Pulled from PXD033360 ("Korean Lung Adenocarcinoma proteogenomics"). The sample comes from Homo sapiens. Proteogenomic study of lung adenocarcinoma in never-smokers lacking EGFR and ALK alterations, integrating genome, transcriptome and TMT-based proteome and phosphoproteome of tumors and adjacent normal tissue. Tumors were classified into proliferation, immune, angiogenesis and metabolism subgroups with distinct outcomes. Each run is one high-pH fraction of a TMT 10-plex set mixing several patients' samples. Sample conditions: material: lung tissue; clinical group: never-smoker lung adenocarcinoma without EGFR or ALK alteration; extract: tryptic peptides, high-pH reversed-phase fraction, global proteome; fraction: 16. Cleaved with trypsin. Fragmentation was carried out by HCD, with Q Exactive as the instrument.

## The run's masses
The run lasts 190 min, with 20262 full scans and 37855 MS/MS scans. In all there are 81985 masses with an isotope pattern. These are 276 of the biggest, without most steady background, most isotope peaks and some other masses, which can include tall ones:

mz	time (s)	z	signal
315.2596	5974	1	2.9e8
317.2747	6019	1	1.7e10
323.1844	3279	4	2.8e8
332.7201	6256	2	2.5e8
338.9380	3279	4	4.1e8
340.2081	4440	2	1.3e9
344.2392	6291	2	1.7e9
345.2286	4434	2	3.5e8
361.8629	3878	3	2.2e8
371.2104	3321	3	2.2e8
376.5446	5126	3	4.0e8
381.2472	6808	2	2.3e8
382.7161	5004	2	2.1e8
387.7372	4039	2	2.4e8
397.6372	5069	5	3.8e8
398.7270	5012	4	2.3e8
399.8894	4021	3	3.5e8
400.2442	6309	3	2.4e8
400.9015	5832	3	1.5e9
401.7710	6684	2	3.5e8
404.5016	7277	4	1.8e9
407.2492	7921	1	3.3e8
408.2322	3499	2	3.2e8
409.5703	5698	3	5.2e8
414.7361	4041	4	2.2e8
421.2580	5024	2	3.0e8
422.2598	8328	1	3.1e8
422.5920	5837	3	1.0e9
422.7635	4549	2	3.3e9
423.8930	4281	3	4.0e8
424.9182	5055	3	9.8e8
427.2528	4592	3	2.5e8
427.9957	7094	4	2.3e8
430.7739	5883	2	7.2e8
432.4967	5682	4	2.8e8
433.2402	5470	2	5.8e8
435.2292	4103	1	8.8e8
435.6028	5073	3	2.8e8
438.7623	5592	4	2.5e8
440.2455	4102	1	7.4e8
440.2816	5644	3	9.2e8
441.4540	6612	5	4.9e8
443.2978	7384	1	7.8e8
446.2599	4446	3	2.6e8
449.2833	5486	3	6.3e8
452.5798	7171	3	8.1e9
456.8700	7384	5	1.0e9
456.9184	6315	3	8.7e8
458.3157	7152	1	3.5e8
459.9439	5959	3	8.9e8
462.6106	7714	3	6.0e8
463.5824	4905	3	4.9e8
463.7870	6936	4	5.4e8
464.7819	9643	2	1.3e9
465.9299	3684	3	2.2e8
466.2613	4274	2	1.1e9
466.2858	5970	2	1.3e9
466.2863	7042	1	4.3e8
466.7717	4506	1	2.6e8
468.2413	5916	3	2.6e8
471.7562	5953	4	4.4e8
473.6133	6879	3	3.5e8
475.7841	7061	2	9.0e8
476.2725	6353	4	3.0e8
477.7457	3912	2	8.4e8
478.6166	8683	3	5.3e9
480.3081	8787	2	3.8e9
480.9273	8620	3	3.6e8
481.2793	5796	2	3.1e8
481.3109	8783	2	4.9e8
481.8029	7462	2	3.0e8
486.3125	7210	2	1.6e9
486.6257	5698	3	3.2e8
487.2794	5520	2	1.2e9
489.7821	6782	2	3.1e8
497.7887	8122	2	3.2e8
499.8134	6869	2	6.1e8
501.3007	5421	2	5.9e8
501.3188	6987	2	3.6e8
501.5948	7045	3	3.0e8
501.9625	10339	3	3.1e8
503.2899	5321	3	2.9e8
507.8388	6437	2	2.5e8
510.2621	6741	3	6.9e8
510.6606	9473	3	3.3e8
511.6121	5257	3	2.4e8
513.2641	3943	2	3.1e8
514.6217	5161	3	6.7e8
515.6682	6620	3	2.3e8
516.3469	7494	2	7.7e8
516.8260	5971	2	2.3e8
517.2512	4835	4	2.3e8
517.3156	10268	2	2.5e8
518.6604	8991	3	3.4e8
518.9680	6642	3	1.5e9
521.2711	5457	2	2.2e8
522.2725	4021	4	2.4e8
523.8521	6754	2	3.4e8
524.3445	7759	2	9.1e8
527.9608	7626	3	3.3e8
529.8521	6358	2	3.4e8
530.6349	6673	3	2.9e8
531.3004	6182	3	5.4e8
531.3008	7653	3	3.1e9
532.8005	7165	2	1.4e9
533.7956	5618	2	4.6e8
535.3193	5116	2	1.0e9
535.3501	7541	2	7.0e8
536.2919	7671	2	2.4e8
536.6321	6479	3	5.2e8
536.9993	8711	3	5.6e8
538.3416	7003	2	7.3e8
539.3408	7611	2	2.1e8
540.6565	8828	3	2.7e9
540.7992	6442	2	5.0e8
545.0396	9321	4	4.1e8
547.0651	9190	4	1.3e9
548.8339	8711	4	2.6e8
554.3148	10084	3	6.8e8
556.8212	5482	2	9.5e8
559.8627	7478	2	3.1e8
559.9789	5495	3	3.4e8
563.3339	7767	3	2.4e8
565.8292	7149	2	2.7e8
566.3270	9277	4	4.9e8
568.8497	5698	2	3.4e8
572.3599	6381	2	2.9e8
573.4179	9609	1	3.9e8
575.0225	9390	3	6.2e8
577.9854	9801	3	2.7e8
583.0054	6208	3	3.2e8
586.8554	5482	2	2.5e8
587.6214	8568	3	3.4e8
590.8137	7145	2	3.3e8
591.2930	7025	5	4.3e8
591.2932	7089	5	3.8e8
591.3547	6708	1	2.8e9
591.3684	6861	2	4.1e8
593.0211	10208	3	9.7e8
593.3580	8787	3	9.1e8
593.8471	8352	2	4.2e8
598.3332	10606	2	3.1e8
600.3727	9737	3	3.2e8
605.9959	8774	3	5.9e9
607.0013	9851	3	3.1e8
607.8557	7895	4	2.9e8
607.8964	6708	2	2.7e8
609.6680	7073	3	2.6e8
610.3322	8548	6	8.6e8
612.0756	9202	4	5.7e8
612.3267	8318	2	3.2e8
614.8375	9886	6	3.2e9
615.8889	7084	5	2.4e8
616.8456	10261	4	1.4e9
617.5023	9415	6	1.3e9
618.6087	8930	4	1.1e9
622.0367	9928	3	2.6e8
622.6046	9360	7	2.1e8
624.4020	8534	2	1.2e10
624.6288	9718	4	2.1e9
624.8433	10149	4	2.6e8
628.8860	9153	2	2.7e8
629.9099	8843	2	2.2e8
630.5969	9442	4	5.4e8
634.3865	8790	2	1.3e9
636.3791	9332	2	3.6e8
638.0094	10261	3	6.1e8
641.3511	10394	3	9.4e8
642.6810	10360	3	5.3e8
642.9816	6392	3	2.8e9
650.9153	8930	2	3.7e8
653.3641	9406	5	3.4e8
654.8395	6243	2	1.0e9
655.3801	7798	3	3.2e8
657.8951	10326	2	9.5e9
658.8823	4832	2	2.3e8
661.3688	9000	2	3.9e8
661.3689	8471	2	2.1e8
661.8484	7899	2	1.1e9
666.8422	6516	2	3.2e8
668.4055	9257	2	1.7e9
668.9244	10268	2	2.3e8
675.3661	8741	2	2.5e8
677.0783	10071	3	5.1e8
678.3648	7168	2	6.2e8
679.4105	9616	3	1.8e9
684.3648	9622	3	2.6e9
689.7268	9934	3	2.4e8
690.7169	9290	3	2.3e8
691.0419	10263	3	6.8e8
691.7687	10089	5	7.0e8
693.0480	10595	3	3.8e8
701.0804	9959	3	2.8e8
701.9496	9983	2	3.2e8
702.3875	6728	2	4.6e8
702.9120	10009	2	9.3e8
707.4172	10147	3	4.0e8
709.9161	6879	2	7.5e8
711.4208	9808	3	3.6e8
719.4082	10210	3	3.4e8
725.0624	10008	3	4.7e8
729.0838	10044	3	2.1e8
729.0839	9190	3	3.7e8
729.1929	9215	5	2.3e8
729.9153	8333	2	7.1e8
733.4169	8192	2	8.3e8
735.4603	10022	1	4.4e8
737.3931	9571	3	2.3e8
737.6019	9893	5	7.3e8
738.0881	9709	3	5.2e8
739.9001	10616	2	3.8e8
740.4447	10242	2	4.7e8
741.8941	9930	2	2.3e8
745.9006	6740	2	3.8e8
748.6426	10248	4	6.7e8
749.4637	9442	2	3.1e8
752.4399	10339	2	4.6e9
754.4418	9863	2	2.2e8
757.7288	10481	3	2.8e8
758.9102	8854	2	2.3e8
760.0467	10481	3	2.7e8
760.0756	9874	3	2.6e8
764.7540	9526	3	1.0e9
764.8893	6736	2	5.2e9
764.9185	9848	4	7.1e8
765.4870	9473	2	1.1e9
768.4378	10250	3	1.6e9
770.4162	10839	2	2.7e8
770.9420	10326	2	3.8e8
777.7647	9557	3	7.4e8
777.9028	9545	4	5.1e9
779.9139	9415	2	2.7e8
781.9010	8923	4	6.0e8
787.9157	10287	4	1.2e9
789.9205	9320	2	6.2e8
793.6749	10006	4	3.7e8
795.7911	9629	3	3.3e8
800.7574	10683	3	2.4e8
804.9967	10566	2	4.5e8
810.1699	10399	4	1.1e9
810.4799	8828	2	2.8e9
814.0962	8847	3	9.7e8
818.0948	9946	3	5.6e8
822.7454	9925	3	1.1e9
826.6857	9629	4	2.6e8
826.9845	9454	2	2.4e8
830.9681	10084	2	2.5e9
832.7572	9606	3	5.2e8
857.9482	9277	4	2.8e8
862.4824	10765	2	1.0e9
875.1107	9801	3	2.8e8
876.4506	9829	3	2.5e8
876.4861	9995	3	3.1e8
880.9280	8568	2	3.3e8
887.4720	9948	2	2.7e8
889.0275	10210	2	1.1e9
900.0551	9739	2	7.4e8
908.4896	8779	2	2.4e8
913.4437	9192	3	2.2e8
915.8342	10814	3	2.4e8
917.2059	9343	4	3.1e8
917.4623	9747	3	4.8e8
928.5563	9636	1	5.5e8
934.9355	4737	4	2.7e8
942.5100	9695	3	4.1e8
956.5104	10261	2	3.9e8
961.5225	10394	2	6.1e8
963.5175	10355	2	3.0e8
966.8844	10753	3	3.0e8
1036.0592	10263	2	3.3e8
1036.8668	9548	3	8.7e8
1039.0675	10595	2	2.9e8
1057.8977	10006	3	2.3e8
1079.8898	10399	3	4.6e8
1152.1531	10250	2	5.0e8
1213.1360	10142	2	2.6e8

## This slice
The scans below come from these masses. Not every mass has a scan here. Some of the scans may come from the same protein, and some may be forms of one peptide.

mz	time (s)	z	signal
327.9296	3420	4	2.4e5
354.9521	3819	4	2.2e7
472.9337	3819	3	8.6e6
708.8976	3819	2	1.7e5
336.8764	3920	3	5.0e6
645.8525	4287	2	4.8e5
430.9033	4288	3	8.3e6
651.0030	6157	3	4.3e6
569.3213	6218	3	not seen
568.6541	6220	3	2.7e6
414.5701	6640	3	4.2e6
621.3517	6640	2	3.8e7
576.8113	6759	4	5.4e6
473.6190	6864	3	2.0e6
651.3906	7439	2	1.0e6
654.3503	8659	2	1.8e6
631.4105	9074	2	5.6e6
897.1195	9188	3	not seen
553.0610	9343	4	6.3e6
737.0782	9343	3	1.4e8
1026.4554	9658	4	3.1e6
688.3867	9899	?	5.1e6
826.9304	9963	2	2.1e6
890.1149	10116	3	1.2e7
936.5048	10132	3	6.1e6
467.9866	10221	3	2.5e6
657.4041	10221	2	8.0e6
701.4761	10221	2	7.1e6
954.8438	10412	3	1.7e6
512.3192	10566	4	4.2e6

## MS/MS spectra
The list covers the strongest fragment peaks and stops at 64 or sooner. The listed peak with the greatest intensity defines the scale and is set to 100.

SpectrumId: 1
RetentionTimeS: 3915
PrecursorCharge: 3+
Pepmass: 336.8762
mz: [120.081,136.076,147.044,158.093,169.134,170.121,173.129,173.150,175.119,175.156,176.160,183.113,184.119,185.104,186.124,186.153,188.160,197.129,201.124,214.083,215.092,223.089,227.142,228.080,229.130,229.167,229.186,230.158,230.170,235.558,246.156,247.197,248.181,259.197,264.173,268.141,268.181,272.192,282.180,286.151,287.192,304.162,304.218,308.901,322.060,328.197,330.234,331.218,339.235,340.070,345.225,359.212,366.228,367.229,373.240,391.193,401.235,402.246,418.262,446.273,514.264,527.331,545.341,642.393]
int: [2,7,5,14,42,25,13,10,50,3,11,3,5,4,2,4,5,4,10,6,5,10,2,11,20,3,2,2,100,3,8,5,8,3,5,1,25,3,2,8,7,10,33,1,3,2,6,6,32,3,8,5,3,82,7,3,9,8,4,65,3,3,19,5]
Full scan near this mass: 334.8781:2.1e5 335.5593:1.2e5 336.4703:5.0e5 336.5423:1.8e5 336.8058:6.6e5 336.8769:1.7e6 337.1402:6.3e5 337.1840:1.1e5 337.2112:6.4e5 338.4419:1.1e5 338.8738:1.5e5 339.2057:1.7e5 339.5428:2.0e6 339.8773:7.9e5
Candidate sequences:
  (+229.16)-HPVTVAR: 99%
Ion assignments: 230.170 (cleaved tag), 367.229 (b1), 446.273 (y4), 175.119 (y1), 169.134 (internal PV-CO), 339.235 (a1), 229.130 (y2-NH3), 545.341 (y5), 158.093 (y1-NH3), 173.129 (internal VT-CO), 201.124 (internal VT), 246.156 (y2), 345.225 (y3), 184.119 (b1++), 642.393 (y6), 197.129 (internal PV), 527.331 (y5-H2O), 183.113 (internal VT-H2O), 328.197 (y3-NH3), 282.180 (b3++)

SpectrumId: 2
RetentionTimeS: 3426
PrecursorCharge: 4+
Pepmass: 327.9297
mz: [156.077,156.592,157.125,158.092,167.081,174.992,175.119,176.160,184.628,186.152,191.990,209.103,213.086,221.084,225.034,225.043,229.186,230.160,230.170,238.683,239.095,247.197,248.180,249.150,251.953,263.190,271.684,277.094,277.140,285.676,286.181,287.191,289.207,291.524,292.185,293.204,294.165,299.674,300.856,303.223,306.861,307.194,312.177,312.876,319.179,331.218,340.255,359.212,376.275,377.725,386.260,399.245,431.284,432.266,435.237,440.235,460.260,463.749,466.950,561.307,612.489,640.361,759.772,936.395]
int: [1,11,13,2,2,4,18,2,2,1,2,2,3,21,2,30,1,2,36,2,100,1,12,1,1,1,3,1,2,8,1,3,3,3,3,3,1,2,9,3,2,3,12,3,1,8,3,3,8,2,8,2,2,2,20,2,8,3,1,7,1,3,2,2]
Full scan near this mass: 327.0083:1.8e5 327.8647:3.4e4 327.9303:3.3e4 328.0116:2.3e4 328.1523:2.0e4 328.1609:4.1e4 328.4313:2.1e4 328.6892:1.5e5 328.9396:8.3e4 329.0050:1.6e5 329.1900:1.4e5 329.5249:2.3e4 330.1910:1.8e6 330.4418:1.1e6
Candidate sequences:
  (+229.16)-GVRDPDGAHR: 99%
Ion assignments: 230.170 (cleaved tag), 435.237 (b6++), 175.119 (y1), 312.177 (y2), 156.592 (y2++), 386.260 (b2), 463.749 (b7++), 287.191 (b1), 271.684 (b3++), 640.361 (b4-NH3), 158.092 (y1-NH3), 440.235 (y4), 377.725 (b5++), 294.165 (y2-H2O)

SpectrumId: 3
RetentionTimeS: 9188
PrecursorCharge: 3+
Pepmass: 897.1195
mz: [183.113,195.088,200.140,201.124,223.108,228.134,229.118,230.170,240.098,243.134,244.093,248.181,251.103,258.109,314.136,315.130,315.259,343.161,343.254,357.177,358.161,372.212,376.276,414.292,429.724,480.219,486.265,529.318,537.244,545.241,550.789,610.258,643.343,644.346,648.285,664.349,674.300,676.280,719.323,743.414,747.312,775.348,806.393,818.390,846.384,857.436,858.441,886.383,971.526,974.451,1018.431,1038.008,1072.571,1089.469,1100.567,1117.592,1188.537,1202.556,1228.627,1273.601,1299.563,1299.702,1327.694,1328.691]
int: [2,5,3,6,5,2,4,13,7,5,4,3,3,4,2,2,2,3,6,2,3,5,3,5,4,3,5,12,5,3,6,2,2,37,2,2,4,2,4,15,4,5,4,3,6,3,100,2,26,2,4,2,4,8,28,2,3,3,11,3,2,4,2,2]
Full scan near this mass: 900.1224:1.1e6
Candidate sequences:
  (+229.16)-LADDVDLEQVANETHGHVGADLAA: 90%
Ion assignments: 858.441 (b6), 644.346 (b4), 1100.567 (b8), 971.526 (b7), 743.414 (b5), 230.170 (cleaved tag), 529.318 (b3), 1228.627 (b9), 240.098 (internal EQ-H2O), 343.254 (b1), 201.124 (internal DL-CO), 243.134 (internal LE), 414.292 (b2), 195.088 (internal HG), 258.109 (internal EQ), 1299.702 (a10), 244.093 (internal NE), 229.118 (internal DL), 1072.571 (a8), 200.140 (internal QV-CO), 358.161 (internal DLE), 1273.601 (y13-H2O), 343.161 (internal VGAD), 1328.691 (b10 M+1), 1327.694 (b10), 315.130 (internal ANE), 228.134 (internal QV), 357.177 (internal EQV), 315.259 (a1)

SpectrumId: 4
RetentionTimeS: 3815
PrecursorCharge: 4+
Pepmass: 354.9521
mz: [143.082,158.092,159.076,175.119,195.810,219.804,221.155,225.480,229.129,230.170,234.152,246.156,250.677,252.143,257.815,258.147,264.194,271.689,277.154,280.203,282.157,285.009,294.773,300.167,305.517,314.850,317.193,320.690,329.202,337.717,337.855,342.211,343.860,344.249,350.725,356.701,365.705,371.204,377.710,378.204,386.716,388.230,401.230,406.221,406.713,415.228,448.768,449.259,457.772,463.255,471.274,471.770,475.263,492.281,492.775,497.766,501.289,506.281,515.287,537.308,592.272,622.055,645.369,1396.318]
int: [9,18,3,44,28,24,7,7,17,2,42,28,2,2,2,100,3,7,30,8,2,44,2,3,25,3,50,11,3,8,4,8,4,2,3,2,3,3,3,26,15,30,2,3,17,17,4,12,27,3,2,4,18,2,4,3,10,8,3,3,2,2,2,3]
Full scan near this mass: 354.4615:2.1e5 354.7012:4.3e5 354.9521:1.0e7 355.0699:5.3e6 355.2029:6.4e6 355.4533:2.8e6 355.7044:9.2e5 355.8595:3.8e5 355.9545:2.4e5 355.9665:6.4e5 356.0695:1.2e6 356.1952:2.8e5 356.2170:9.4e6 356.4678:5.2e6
Candidate sequences:
  (+229.16)-RRDDGLSAAAR: 99%
Ion assignments: 258.147 (b4+++), 317.193 (y3), 175.119 (y1), 388.230 (y4), 277.154 (b5+++), 246.156 (y2), 378.204 (b4-NH3++), 219.804 (b3+++), 158.092 (y1-NH3), 475.263 (y5), 406.713 (b5-NH3++), 229.129 (y2-NH3), 415.228 (b5++), 386.716 (b4++), 320.690 (b3-NH3++), 143.082 (internal AA), 506.281 (b7-H2O++), 271.689 (b2++), 471.770 (b6++), 343.860 (b7+++), 159.076 (internal SA), 406.221 (b5-H2O++), 377.710 (b4-H2O++), 515.287 (b7++), 463.255 (b6-NH3++), 300.167 (y3-NH3), 329.202 (b3++), 371.204 (y4-NH3), 314.850 (b6+++), 230.170 (cleaved tag), 645.369 (y7)

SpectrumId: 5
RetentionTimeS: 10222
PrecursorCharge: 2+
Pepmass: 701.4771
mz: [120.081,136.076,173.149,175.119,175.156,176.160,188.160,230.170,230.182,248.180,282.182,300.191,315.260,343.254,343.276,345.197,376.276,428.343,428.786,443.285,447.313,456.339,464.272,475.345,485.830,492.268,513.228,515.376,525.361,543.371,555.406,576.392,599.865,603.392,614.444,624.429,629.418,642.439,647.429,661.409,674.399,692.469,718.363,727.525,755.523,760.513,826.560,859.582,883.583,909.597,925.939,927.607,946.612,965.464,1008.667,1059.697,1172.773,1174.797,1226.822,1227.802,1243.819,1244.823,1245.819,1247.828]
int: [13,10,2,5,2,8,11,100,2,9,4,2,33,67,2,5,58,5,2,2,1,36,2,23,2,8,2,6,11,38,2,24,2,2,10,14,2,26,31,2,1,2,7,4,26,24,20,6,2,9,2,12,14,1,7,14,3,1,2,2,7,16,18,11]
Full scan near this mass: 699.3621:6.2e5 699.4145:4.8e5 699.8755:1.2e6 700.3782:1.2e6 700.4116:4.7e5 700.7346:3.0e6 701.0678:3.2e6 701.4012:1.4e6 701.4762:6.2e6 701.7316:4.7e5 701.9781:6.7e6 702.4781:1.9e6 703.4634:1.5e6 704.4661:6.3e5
Candidate sequences:
  (+229.16)-LLSVLATVK(+229.16): 99%
Ion assignments: 230.170 (cleaved tag), 343.254 (b1), 376.276 (y1), 543.371 (b3), 456.339 (b2), 315.260 (a1), 647.429 (y4), 755.523 (b5), 642.439 (b4), 576.392 (y3), 760.513 (y5), 475.345 (y2), 826.560 (b6), 1059.697 (y8), 624.429 (b4-H2O), 946.612 (y7), 927.607 (b7), 525.361 (b3-H2O), 614.444 (a4), 909.597 (b7-H2O), 1008.667 (b8-H2O), 859.582 (y6), 515.376 (a3), 428.343 (a2), 282.182 (internal LSV-H2O), 727.525 (a5), 300.191 (internal LSV), 629.418 (y4-H2O), 692.469 (prec-H2O++)

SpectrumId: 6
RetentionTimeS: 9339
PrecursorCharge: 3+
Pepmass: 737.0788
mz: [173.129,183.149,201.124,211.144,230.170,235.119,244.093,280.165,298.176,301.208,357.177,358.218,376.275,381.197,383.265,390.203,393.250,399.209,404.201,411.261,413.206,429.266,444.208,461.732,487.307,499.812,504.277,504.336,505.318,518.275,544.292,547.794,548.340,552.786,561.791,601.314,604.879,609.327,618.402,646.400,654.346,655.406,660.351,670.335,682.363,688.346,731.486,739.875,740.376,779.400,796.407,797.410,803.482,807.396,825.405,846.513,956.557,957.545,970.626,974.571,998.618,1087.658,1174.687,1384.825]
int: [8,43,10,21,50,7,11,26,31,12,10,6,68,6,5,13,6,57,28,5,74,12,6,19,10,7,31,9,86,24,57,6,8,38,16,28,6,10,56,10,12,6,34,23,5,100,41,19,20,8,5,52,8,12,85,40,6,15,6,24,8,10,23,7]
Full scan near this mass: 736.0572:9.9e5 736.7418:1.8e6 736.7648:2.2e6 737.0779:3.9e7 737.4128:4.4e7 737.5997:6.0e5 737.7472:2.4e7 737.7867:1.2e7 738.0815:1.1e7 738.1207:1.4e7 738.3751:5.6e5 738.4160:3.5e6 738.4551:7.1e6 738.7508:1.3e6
Candidate sequences:
  (+229.16)-AQDGSHPLSLQDLIEK(+229.16): 99%
Ion assignments: 688.346 (b5), 505.318 (y2), 825.405 (b6), 413.206 (b6++), 376.275 (y1), 544.292 (b3), 618.402 (y3), 797.410 (a6), 230.170 (cleaved tag), 183.149 (internal PL-CO), 731.486 (y4), 846.513 (y5), 552.786 (b9-H2O++), 660.351 (a5), 298.176 (internal PLS), 404.201 (b6-H2O++), 601.314 (b4), 280.165 (internal PLS-H2O), 518.275 (b8++), 974.571 (y6), 1174.687 (y8), 670.335 (b5-H2O), 211.144 (internal PL), 740.376 (b12++ M+1), 461.732 (b7++), 739.875 (b12++), 561.791 (b9++), 957.545 (y6-NH3), 807.396 (b6-H2O), 301.208 (b1), 654.346 (internal PLSLQD), 429.266 (b2), 244.093 (internal QD), 201.124 (internal LS), 487.307 (y2-H2O), 357.177 (internal LQD), 1087.658 (y7), 609.327 (b10-H2O++), 173.129 (internal LS-CO), 235.119 (internal HP), 1384.825 (y10), 444.208 (internal SLQD), 956.557 (y6-H2O), 682.363 (b11++), 411.261 (internal PLSL)

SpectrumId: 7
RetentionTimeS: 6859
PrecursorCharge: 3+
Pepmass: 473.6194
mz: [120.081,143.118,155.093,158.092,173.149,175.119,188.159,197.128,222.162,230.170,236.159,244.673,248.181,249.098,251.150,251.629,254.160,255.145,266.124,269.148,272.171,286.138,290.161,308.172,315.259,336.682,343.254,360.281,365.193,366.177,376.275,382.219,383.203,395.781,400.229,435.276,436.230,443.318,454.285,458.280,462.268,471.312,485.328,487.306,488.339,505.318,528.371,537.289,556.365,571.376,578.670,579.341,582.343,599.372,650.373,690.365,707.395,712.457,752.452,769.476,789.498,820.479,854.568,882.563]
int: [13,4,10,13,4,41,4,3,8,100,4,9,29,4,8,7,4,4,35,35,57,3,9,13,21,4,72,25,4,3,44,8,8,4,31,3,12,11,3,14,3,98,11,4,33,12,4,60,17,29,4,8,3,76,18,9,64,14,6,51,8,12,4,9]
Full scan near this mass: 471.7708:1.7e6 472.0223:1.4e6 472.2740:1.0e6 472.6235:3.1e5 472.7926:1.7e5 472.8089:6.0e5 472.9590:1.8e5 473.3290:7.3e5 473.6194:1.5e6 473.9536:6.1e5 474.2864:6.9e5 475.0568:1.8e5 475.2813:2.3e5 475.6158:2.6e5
Candidate sequences:
  (+229.16)-LQQLGLHQPR: 99%
Ion assignments: 230.170 (cleaved tag), 471.312 (b2), 599.372 (b3), 343.254 (b1), 707.395 (y6), 537.289 (y4), 272.171 (y2), 769.476 (b5), 175.119 (y1), 269.148 (y4++), 266.124 (internal HQ), 400.229 (y3), 571.376 (a3), 315.259 (a1), 650.373 (y5), 712.457 (b4), 158.092 (y1-NH3), 308.172 (internal GLH), 436.230 (internal GLHQ), 820.479 (y7), 443.318 (a2), 882.563 (b6), 690.365 (y6-NH3), 383.203 (y3-NH3), 382.219 (y3-H2O), 251.150 (internal LH), 752.452 (b5-NH3), 255.145 (y2-NH3), 254.160 (y2-H2O), 854.568 (a6), 582.343 (b3-NH3), 454.285 (b2-NH3)

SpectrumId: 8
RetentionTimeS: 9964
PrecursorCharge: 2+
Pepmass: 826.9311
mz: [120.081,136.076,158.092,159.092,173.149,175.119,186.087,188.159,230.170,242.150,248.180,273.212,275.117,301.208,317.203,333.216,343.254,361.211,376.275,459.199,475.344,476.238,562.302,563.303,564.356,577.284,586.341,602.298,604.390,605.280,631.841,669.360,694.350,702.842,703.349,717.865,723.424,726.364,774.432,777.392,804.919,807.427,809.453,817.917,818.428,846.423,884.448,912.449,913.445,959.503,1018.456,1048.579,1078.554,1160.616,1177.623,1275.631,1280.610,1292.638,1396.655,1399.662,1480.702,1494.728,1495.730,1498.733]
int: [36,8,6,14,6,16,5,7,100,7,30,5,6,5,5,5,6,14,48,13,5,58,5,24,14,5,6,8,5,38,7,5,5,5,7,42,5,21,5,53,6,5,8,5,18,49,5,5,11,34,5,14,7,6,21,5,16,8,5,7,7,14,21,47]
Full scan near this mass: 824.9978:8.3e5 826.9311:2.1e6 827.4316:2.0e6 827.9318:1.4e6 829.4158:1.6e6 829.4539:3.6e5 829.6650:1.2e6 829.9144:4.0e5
Candidate sequences:
  (+229.16)-MDELQLFRGDTV: 99%
Ion assignments: 230.170 (cleaved tag), 476.238 (b2), 846.423 (b5), 717.865 (b10++), 605.280 (b3), 120.081 (imm(F)), 959.503 (b6), 1177.623 (y10), 818.428 (a5), 361.211 (b1), 1048.579 (y9), 1292.638 (y11), 631.841 (b8++), 694.350 (y6), 1275.631 (y11-NH3), 333.216 (a1), 577.284 (a3), 807.427 (y7), 817.917 (prec-H2O++)

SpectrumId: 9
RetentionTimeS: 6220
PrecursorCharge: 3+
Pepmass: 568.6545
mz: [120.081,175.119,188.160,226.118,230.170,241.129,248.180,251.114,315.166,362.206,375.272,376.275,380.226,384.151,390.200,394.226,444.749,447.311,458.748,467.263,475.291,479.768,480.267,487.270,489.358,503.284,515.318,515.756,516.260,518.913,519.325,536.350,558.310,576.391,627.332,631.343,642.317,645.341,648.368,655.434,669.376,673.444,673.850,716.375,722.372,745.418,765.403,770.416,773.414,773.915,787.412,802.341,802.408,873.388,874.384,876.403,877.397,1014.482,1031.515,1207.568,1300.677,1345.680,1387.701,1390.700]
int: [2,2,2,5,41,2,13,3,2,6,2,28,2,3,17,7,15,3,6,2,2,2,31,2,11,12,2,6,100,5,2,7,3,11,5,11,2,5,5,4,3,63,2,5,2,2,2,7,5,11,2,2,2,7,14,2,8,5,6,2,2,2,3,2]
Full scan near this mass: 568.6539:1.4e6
Candidate sequences:
  (+229.16)-C(+57.02)LQREDPSLK(+229.16): 99%
Ion assignments: 516.260 (b6++), 673.444 (y4), 230.170 (cleaved tag), 376.275 (y1), 390.200 (b1), 503.284 (b2), 576.391 (y3), 489.358 (y2), 631.343 (b3), 770.416 (b4-NH3), 394.226 (b4++), 458.748 (b5++), 1031.515 (b6), 362.206 (a1), 1014.482 (b6-NH3), 655.434 (y4-H2O), 475.291 (a2)

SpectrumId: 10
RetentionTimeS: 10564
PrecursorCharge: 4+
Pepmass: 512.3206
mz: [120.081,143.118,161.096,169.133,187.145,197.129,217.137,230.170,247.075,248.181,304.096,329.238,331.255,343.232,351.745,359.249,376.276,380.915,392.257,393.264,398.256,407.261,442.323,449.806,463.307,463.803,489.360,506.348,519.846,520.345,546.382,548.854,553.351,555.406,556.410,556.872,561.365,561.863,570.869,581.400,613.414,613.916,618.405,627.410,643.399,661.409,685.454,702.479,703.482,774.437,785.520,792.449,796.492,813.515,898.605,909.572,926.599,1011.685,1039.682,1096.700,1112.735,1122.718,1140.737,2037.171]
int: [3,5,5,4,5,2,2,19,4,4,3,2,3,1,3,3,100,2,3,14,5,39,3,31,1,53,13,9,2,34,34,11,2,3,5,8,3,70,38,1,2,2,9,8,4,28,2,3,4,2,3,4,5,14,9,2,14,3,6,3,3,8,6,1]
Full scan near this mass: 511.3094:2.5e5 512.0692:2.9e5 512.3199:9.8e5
Candidate sequences:
  (+229.16)-RIVSQLLTLMDGLK(+229.16) picked at isotope +1: 99%
Ion assignments: 376.276 (y1), 561.863 (b8-H2O++), 463.803 (b6++), 407.261 (b5++), 570.869 (b8++), 520.345 (b7++), 546.382 (y3), 661.409 (y4), 230.170 (cleaved tag), 813.515 (b5), 926.599 (b6), 489.360 (y2), 618.405 (b9-H2O++), 898.605 (a6), 1122.718 (b8-H2O), 627.410 (b9++), 1039.682 (b7), 1140.737 (b8), 796.492 (b5-NH3), 398.256 (b5-H2O++), 792.449 (y5), 247.075 (internal MD), 643.399 (y4-H2O), 785.520 (a5), 1112.735 (a8), 1011.685 (a7), 359.249 (y1-NH3), 304.096 (internal MDG), 909.572 (b6-NH3), 685.454 (b4), 774.437 (y5-H2O), 581.400 (b3-NH3), 343.232 (b4++)

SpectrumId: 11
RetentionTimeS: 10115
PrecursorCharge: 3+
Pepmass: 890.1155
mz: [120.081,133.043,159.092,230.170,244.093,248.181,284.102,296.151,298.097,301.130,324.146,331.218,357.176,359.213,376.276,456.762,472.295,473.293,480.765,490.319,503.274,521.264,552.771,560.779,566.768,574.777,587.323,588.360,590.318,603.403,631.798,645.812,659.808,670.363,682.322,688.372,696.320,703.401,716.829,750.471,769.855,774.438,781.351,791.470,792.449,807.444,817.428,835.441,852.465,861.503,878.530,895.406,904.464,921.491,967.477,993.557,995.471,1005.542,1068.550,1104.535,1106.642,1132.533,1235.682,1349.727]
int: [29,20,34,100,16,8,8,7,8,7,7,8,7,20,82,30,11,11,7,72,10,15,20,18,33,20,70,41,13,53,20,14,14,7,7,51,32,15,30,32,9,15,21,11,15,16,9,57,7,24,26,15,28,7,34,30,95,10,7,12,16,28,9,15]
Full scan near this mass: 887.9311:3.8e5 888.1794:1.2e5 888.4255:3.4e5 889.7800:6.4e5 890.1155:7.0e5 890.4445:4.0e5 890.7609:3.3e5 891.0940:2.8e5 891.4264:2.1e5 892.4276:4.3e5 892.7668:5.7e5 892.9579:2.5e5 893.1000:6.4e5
Candidate sequences:
  (+229.16)-ELDTFC(+57.02)HWNELDQFINK(+229.16) picked at isotope +1: 99%
Ion assignments: 230.170 (cleaved tag), 995.471 (b6), 376.276 (y1), 490.319 (y2), 587.323 (b3), 835.441 (b5), 603.403 (y3), 688.372 (b4), 159.092 (imm(W)), 967.477 (a6), 566.768 (b7++), 750.471 (y4), 716.829 (b9++), 993.557 (y6), 120.081 (imm(F)), 1132.533 (b7), 878.530 (y5), 861.503 (y5-NH3), 781.351 (b10++), 133.043 (imm(C(cam))), 359.213 (b1), 807.444 (a5), 1106.642 (y7), 244.093 (internal NE), 1349.727 (y9), 895.406 (b12++), 659.808 (b8++), 1104.535 (a7), 473.293 (y2-NH3), 472.295 (b2), 817.428 (b5-H2O), 1235.682 (y8), 331.218 (a1), 298.097 (internal C(+57.02)H), 324.146 (internal HW), 357.176 (internal NEL), 670.363 (b4-H2O), 296.151 (internal HW-CO), 301.130 (internal WN)

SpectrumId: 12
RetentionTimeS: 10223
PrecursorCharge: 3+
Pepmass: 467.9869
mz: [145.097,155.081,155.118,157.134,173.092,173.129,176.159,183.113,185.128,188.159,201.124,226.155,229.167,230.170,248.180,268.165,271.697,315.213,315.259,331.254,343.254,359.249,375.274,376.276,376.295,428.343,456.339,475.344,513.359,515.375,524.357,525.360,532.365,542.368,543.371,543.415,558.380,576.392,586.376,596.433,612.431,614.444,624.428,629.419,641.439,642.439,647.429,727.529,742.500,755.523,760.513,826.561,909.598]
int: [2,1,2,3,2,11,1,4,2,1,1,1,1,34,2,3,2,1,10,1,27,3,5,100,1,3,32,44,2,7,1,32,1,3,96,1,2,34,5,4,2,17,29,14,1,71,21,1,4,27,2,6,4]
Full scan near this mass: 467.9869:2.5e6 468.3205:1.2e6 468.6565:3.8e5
The same neutral mass as scan 5, in a different charge state and at about the same time. Recurring here: scan 5's b4, b5, b6, y1, y2, y3, y4 and y5.
Candidate sequences:
  (+229.16)-LLSVLATVK(+229.16): 99%
Ion assignments: 376.276 (y1), 543.371 (b3), 642.439 (b4), 475.344 (y2), 230.170 (cleaved tag), 576.392 (y3), 456.339 (b2), 525.360 (b3-H2O), 624.428 (b4-H2O), 755.523 (b5), 343.254 (b1), 647.429 (y4), 614.444 (a4), 629.419 (y4-H2O), 173.129 (internal LS-CO), 315.259 (a1), 515.375 (a3), 826.561 (b6), 909.598 (b7-H2O), 183.113 (internal LS-H2O), 742.500 (y5-H2O), 359.249 (y1-NH3), 157.134 (internal LA-CO), 428.343 (a2), 760.513 (y5), 558.380 (y3-H2O), 185.128 (internal LA), 173.092 (internal AT), 145.097 (internal AT-CO), 155.081 (internal AT-H2O), 727.529 (a5), 201.124 (internal LS), 315.213 (y4-H2O++)

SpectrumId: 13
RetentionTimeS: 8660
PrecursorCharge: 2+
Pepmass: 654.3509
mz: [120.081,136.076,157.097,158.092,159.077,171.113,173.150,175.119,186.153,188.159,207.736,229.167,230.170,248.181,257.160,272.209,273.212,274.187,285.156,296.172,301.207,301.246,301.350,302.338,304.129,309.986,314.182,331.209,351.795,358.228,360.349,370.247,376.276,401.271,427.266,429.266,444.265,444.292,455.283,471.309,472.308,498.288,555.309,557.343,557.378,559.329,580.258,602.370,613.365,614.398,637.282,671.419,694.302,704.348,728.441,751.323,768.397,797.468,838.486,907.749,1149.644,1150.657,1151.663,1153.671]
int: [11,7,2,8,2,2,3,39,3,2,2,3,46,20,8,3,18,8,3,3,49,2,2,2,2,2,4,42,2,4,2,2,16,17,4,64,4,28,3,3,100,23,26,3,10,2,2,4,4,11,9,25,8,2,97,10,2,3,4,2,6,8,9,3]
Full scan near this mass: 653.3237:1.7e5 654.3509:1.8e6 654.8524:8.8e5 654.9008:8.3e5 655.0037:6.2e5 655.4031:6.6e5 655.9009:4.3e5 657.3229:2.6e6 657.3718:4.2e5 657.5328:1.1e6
Candidate sequences:
  (+229.16)-AQC(+47.98)GGGLLGVR: 90%
Ion assignments: 728.441 (y8), 429.266 (b2), 301.207 (b1), 230.170 (cleaved tag), 331.209 (y3), 175.119 (y1), 444.292 (y4), 671.419 (y7), 273.212 (a1), 401.271 (a2), 614.398 (y6), 557.378 (y5), 751.323 (b6), 637.282 (b4), 257.160 (y2-NH3), 274.187 (y2), 158.092 (y1-NH3), 694.302 (b5), 314.182 (y3-NH3), 427.266 (y4-NH3), 285.156 (internal GGGL), 580.258 (b3), 171.113 (internal GL), 157.097 (internal GV)

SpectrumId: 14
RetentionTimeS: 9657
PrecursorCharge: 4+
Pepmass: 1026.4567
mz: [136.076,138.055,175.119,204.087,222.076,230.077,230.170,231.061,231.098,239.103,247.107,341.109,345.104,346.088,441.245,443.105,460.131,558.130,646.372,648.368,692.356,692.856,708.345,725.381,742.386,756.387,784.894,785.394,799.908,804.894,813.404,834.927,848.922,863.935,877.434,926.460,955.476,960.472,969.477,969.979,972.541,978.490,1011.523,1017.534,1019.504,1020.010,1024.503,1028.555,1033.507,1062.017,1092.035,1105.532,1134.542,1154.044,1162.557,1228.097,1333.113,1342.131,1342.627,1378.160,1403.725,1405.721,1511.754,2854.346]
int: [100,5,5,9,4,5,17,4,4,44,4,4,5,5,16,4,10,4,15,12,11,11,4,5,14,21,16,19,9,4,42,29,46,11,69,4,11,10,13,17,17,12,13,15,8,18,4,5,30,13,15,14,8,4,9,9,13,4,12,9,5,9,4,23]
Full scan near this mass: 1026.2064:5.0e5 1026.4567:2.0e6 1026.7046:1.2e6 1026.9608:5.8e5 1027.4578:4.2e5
Candidate sequences:
  (+229.16)-GFGSFRFPSGNQGGAGPSQGSGGGTGGSVYTEDNDDDLYG picked at isotope +2: 85%
Ion assignments: 136.076 (imm(Y)), 877.434 (b16++), 848.922 (b15++), 239.103 (y2), 813.404 (b14++), 1033.507 (b19++), 756.387 (b12++), 785.394 (b13++ M+1), 230.170 (cleaved tag), 969.979 (b18++ M+1), 784.894 (b13++), 441.245 (b6++), 1105.532 (b21++), 1011.523 (b7-NH3), 1062.017 (b20++), 1333.113 (b28-H2O++), 969.477 (b18++), 1342.627 (b28++ M+1), 692.856 (b11++ M+1), 692.356 (b11++), 960.472 (b18-H2O++), 460.131 (internal DNDD), 1162.557 (b23++), 345.104 (internal DND), 346.088 (internal DDD), 725.381 (b5), 230.077 (internal DN), 1028.555 (b7), 231.098 (internal TE), 1342.131 (b28++), 231.061 (internal DD), 1154.044 (b23-NH3++), 1511.754 (b12), 1024.503 (b19-H2O++), 804.894 (b14-NH3++)

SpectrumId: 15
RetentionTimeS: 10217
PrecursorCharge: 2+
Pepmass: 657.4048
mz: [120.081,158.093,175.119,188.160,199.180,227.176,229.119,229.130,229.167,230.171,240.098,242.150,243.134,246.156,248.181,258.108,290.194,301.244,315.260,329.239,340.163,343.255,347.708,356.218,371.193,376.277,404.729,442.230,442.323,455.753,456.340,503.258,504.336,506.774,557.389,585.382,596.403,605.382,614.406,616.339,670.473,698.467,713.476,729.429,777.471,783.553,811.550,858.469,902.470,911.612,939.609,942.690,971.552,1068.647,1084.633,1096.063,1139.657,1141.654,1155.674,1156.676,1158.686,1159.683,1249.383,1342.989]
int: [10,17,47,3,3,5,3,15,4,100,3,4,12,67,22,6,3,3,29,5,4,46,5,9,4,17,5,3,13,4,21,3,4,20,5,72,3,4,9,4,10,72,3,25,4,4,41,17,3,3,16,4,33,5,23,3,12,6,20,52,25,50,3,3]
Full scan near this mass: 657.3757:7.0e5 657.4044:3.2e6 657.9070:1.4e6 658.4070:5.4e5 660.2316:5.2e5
Candidate sequences:
  (+229.16)-LLELLQEAR: 99%
Ion assignments: 230.171 (cleaved tag), 698.467 (b4), 585.382 (b3), 246.156 (y2), 175.119 (y1), 343.255 (b1), 811.550 (b5), 971.552 (y8), 315.260 (a1), 729.429 (y6), 456.340 (b2), 858.469 (y7), 158.093 (y1-NH3), 939.609 (b6), 229.130 (y2-NH3), 243.134 (internal LE), 670.473 (a4), 356.218 (internal LEL), 258.108 (internal QE), 1068.647 (b7), 227.176 (internal LL), 557.389 (a3), 242.150 (internal LQ), 616.339 (y5), 783.553 (a5), 371.193 (internal LQE), 442.230 (internal LQEA), 199.180 (internal LL-CO), 240.098 (internal QE-H2O), 911.612 (a6), 503.258 (y4)

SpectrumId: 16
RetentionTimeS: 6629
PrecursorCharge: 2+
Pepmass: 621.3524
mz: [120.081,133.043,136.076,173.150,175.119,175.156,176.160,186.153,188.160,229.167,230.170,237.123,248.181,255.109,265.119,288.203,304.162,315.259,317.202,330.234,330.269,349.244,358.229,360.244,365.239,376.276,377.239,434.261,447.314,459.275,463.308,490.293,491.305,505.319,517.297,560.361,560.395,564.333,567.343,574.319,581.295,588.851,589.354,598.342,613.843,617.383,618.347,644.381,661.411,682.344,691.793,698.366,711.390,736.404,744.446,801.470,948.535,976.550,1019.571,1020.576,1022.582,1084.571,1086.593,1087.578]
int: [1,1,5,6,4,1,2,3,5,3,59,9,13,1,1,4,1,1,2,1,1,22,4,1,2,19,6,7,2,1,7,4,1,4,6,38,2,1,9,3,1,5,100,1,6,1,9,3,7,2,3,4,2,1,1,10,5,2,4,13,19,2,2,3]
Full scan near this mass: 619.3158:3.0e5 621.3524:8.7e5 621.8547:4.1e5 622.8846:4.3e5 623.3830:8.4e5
Candidate sequences:
  (+229.16)-FGM(+15.99)TPSK(+229.16): 99%
Ion assignments: 589.354 (prec-CH4SO++), 230.170 (cleaved tag), 560.361 (y3), 349.244 (a1), 376.276 (y1), 801.470 (y6-CH4SO), 618.347 (b4-CH4SO), 661.411 (y4), 434.261 (b2), 463.308 (y2), 377.239 (b1), 517.297 (b3-CH4SO), 644.381 (y4-NH3), 682.344 (b4), 120.081 (imm(F)), 744.446 (y5-CH4SO), 581.295 (b3)

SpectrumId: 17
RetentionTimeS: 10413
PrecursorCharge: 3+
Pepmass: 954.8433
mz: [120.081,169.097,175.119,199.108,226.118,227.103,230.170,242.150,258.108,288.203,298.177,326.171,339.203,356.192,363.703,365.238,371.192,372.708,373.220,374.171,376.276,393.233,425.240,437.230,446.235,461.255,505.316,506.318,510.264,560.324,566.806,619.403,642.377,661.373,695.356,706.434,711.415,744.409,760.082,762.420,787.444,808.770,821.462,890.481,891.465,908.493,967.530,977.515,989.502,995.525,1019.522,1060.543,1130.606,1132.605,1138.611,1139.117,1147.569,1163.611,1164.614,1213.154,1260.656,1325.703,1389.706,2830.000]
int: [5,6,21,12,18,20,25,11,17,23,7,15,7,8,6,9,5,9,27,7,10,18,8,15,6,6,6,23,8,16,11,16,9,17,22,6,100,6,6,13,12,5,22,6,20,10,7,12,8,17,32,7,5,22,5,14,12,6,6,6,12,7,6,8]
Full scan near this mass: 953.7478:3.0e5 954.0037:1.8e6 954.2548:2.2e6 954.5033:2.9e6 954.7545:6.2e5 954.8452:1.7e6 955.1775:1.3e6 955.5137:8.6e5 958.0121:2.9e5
Candidate sequences:
  (+229.16)-SGSVTTEQLQEVLLSAYDPQIPTR picked at isotope +1: 99%
Ion assignments: 711.415 (y6), 1019.522 (b8), 373.220 (y3), 230.170 (cleaved tag), 1132.605 (b9), 175.119 (y1), 891.465 (b7), 226.118 (internal PQ), 661.373 (b5), 258.108 (internal EQ), 560.324 (b4), 762.420 (b6), 977.515 (y17-NH3++), 1260.656 (b10), 199.108 (internal PT), 1147.569 (y10), 242.150 (internal QL), 356.192 (y3-NH3), 989.502 (y8), 339.203 (internal PQI), 1060.543 (y9), 1389.706 (b11), 461.255 (b3), 744.409 (b6-H2O), 371.192 (internal EQL)

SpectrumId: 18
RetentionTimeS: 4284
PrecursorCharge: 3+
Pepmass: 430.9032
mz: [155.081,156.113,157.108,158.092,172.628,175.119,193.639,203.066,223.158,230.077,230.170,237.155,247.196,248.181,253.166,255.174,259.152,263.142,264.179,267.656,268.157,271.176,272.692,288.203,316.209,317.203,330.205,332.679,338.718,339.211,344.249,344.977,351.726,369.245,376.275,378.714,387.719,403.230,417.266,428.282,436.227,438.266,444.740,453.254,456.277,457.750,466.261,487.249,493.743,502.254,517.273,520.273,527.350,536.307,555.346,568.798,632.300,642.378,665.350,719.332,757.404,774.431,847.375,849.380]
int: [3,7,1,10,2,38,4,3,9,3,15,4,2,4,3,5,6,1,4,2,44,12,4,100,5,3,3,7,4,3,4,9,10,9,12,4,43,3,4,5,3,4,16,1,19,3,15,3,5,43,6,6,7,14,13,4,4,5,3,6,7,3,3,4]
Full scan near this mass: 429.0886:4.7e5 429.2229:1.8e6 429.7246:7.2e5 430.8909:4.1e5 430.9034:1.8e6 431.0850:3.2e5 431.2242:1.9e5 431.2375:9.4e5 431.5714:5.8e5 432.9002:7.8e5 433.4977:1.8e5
Candidate sequences:
  (+229.16)-RSVSDNDIR: 99%
Ion assignments: 288.203 (y2), 502.254 (b7++), 387.719 (b5++), 175.119 (y1), 456.277 (b2-NH3), 444.740 (b6++), 230.170 (cleaved tag), 555.346 (b3-NH3), 271.176 (y2-NH3), 158.092 (y1-NH3), 757.404 (b5-NH3), 517.273 (y4), 719.332 (y6), 642.378 (b4-NH3), 493.743 (b7-NH3++), 378.714 (b5-H2O++), 632.300 (y5), 193.639 (b1++), 237.155 (b2++), 774.431 (b5), 230.077 (internal DN), 403.230 (y3), 436.227 (b6-NH3++), 203.066 (internal SD), 330.205 (b4++), 157.108 (y1-H2O)

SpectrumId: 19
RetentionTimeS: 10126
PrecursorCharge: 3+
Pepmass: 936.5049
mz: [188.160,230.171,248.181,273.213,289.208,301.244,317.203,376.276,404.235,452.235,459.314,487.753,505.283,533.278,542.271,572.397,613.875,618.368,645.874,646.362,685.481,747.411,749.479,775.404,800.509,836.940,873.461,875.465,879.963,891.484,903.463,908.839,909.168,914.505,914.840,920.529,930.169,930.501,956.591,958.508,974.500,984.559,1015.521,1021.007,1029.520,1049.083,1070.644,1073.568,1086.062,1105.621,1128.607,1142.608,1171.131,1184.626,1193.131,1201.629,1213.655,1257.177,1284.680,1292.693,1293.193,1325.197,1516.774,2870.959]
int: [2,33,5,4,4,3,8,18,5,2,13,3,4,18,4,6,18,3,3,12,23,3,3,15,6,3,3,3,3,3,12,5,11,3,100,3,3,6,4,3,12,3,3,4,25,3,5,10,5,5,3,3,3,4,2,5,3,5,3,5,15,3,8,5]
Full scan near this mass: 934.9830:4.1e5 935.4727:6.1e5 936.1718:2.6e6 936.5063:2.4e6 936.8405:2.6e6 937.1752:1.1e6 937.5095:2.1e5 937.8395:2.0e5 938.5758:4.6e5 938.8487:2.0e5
Candidate sequences:
  (+229.16)-SSEIEQAVQSLDRNGVDLLM(+15.99)K(+229.16) picked at isotope +1: 99%
Ion assignments: 914.840 (prec-CH4SO+++), 230.171 (cleaved tag), 1029.520 (b17++), 685.481 (y4-CH4SO), 533.278 (b3), 376.276 (y1), 613.875 (y9-CH4SO++), 775.404 (b5), 459.314 (y2-CH4SO), 903.463 (b6), 974.500 (b7), 646.362 (b4), 1073.568 (b8), 317.203 (b1), 1516.774 (b12), 930.501 (prec-NH3+++), 800.509 (y5-CH4SO), 572.397 (y3-CH4SO), 1201.629 (b9), 1070.644 (y8-CH4SO), 404.235 (b2), 1086.062 (b18++), 1021.007 (b17-NH3++), 505.283 (a3), 289.208 (a1), 749.479 (y4), 1128.607 (y18-H2O++), 645.874 (y9++), 875.465 (a6), 930.169 (prec-H2O+++), 1142.608 (b19++), 747.411 (a5), 618.368 (a4), 836.940 (b13++), 1193.131 (y19-H2O++)

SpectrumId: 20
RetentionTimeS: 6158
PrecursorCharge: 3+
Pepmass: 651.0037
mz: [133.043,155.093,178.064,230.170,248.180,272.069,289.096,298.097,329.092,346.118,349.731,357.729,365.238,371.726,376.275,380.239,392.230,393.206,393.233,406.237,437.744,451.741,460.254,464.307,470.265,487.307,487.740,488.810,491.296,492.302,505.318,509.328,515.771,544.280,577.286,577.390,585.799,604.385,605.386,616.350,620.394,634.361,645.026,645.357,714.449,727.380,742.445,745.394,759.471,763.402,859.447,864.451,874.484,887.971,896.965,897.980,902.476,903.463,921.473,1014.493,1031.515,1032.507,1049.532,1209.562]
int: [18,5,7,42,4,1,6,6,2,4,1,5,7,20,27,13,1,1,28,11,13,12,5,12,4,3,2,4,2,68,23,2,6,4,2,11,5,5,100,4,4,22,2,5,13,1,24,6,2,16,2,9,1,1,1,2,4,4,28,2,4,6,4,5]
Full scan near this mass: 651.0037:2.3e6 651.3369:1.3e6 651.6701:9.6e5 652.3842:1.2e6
Candidate sequences:
  (+229.16)-YVLHC(+57.02)QGTEEEK(+229.16): 99%
Ion assignments: 605.386 (b3), 492.302 (b2), 230.170 (cleaved tag), 393.233 (b1), 921.473 (y6), 376.275 (y1), 742.445 (b4), 505.318 (y2), 634.361 (y3), 371.726 (b4++), 133.043 (imm(C(cam))), 763.402 (y4), 714.449 (a4), 451.741 (b5++), 464.307 (a2), 577.390 (a3), 864.451 (y5), 365.238 (a1), 1032.507 (y7-NH3), 745.394 (y4-H2O), 298.097 (internal HC(+57.02)), 515.771 (b6++), 289.096 (internal C(+57.02)Q), 585.799 (b8-H2O++), 1209.562 (y8), 616.350 (y3-H2O), 346.118 (internal C(+57.02)QG), 903.463 (y6-H2O), 544.280 (b7++), 1049.532 (y7), 1031.515 (y7-H2O), 902.476 (b5), 487.307 (y2-H2O), 874.484 (a5)

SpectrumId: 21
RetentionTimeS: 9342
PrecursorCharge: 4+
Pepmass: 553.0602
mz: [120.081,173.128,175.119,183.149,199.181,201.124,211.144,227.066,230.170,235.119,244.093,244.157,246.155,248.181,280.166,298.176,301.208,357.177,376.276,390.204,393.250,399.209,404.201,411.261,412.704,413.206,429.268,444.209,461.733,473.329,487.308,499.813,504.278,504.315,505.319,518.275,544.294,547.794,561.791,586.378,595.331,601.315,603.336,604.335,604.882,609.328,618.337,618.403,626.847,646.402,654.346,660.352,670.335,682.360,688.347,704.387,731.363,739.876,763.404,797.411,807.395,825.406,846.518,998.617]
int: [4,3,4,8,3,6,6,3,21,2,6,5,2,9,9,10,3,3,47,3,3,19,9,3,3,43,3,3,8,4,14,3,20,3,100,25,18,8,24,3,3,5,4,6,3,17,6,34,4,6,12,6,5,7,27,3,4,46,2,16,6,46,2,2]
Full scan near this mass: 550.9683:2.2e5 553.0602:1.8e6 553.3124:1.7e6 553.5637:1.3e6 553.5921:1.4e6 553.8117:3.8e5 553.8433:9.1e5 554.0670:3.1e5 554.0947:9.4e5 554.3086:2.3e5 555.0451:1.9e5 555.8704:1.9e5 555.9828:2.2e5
The same neutral mass as scan 6, at another charge and at about the same time. Recurring here: that scan's b8++, b9++, b11++, b12++, y1, y2, y3 and y5.
Candidate sequences:
  (+229.16)-AQDGSHPLSLQDLIEK(+229.16): 99%
Ion assignments: 505.319 (y2), 376.276 (y1), 825.406 (b6), 739.876 (b12++), 413.206 (b6++), 618.403 (y3), 688.347 (b5), 518.275 (b8++), 561.791 (b9++), 230.170 (cleaved tag), 544.294 (b3), 609.328 (b10-H2O++), 797.411 (a6), 487.308 (y2-H2O), 654.346 (internal PLSLQD), 298.176 (internal PLS), 404.201 (b6-H2O++), 280.166 (internal PLS-H2O), 461.733 (b7++), 183.149 (internal PL-CO), 682.360 (b11++), 244.093 (internal QD), 211.144 (internal PL), 660.352 (a5), 618.337 (b10++), 807.395 (b6-H2O), 201.124 (internal LS), 670.335 (b5-H2O), 601.315 (b4), 244.157 (y2-H2O++), 731.363 (b12-NH3++), 429.268 (b2), 301.208 (b1), 411.261 (b2-H2O), 444.209 (internal SLQD), 173.128 (internal LS-CO), 357.177 (internal LQD), 235.119 (internal HP), 846.518 (y5)

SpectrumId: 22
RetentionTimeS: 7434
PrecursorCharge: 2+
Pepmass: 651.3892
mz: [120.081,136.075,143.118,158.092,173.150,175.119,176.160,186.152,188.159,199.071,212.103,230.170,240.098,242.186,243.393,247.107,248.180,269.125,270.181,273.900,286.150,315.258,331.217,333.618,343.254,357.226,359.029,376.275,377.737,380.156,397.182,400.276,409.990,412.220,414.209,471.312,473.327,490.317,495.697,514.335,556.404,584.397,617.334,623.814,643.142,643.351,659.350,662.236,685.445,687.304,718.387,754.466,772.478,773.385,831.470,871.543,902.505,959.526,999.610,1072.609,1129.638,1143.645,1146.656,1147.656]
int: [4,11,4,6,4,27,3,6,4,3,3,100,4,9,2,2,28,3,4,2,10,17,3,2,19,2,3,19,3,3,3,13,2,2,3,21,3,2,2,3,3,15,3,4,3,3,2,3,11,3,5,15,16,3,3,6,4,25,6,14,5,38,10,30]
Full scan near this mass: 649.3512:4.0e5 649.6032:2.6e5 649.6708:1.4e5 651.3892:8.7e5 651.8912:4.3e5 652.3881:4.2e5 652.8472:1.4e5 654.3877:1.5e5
Candidate sequences:
  (+229.16)-LGAITSVQQR: 99%
Ion assignments: 230.170 (cleaved tag), 175.119 (y1), 959.526 (y9), 471.312 (b3), 343.254 (b1), 315.258 (a1), 772.478 (b6), 584.397 (b4), 754.466 (b6-H2O), 400.276 (b2), 685.445 (b5), 286.150 (y2-NH3), 158.092 (y1-NH3), 871.543 (b7), 999.610 (b8), 718.387 (y6), 902.505 (y8), 556.404 (a4), 414.209 (y3-NH3), 831.470 (y7), 617.334 (y5)

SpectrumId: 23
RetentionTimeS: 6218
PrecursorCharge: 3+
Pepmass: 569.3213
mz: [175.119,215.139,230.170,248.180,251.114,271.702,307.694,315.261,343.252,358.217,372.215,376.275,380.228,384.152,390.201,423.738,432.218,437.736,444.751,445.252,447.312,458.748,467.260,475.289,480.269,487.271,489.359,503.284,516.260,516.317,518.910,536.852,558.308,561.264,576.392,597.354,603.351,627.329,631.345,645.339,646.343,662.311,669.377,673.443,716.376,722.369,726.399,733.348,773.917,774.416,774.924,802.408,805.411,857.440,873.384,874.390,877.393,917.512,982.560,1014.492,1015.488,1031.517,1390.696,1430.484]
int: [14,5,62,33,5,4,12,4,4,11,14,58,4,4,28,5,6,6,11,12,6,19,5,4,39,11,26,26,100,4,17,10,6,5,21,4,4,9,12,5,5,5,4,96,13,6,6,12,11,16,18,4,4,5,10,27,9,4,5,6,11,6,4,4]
Candidate sequences:
  (+229.16)-C(+57.02)LQREDPSLK(+229.16) picked at isotope +2: 99%
Ion assignments: 516.260 (b6++), 673.443 (y4), 230.170 (cleaved tag), 376.275 (y1), 390.201 (b1), 489.359 (y2), 503.284 (b2), 576.392 (y3), 458.748 (b5++), 631.345 (b3), 1015.488 (b6-NH3 M+1), 1031.517 (b6), 1014.492 (b6-NH3), 475.289 (a2), 917.512 (y6), 603.351 (a3)

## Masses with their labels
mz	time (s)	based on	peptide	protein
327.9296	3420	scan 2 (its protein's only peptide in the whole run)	(+229.16)-GVRDPDGAHR	TANGO6 (rests on one peptide)
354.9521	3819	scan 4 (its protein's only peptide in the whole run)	(+229.16)-RRDDGLSAAAR	SERF2 (rests on one peptide)
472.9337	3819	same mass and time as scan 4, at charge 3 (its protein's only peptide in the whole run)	(+229.16)-RRDDGLSAAAR	SERF2 (rests on one peptide)
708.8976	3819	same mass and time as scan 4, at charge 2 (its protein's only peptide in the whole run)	(+229.16)-RRDDGLSAAAR	SERF2 (rests on one peptide)
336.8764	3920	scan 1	(+229.16)-HPVTVAR	VCAN
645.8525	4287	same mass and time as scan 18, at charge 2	(+229.16)-RSVSDNDIR	VCP
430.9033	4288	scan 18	(+229.16)-RSVSDNDIR	VCP
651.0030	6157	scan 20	(+229.16)-YVLHC(+57.02)QGTEEEK(+229.16)	ETF1
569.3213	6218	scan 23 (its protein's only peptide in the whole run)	(+229.16)-C(+57.02)LQREDPSLK(+229.16) picked at isotope +2	GFM2 (rests on one peptide)
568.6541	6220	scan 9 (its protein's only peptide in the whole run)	(+229.16)-C(+57.02)LQREDPSLK(+229.16)	GFM2 (rests on one peptide)
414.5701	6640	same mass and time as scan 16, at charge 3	(+229.16)-FGM(+15.99)TPSK(+229.16)	VCP
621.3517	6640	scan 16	(+229.16)-FGM(+15.99)TPSK(+229.16)	VCP
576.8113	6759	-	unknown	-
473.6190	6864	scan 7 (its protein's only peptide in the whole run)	(+229.16)-LQQLGLHQPR	DDX51 (rests on one peptide)
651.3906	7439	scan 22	(+229.16)-LGAITSVQQR	ETF1
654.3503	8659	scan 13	(+229.16)-AQC(+47.98)GGGLLGVR	VCAN
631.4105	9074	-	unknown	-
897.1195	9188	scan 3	(+229.16)-LADDVDLEQVANETHGHVGADLAA	VCP
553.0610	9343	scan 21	(+229.16)-AQDGSHPLSLQDLIEK(+229.16)	SEC31A
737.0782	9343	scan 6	(+229.16)-AQDGSHPLSLQDLIEK(+229.16)	SEC31A
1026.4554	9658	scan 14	(+229.16)-GFGSFRFPSGNQGGAGPSQGSGGGTGGSVYTEDNDDDLYG picked at isotope +2	VCP
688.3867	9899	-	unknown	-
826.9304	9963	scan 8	(+229.16)-MDELQLFRGDTV	VCP
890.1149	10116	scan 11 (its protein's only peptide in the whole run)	(+229.16)-ELDTFC(+57.02)HWNELDQFINK(+229.16) picked at isotope +1	CCPG1 (rests on one peptide)
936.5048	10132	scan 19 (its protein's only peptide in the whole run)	(+229.16)-SSEIEQAVQSLDRNGVDLLM(+15.99)K(+229.16) picked at isotope +1	ARPC5L (rests on one peptide)
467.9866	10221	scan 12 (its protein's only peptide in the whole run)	(+229.16)-LLSVLATVK(+229.16)	FAM20B (rests on one peptide)
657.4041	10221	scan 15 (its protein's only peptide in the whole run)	(+229.16)-LLELLQEAR	PROM2 (rests on one peptide)
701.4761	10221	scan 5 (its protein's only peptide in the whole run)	(+229.16)-LLSVLATVK(+229.16)	FAM20B (rests on one peptide)
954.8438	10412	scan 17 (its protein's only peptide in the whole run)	(+229.16)-SGSVTTEQLQEVLLSAYDPQIPTR picked at isotope +1	TANGO6 (rests on one peptide)
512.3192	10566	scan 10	(+229.16)-RIVSQLLTLMDGLK(+229.16) picked at isotope +1	VCP

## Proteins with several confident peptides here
- Scans 1 and 13: 2 peptides of Versican core protein (VCAN, P13611). These scans cover residues 306-323 of its 3396 residues.
- Scans 2 and 17: 2 peptides of Transport and Golgi organization protein 6 homolog (TANGO6, Q9C0B7). These scans cover residues 831-854 and 965-974 of its 1094 residues.
- Scans 3, 8, 10, 14, 16 and 18: 6 peptides of Transitional endoplasmic reticulum ATPase (VCP, P55072). These scans cover residues 46-57, 323-336, 390-413, 506-512, 745-753 and 767-806 of its 806 residues.
- Scans 20 and 22: 2 peptides of Eukaryotic peptide chain release factor subunit 1 (ETF1, P62495). These scans cover residues 72-81 and 331-342 of its 437 residues.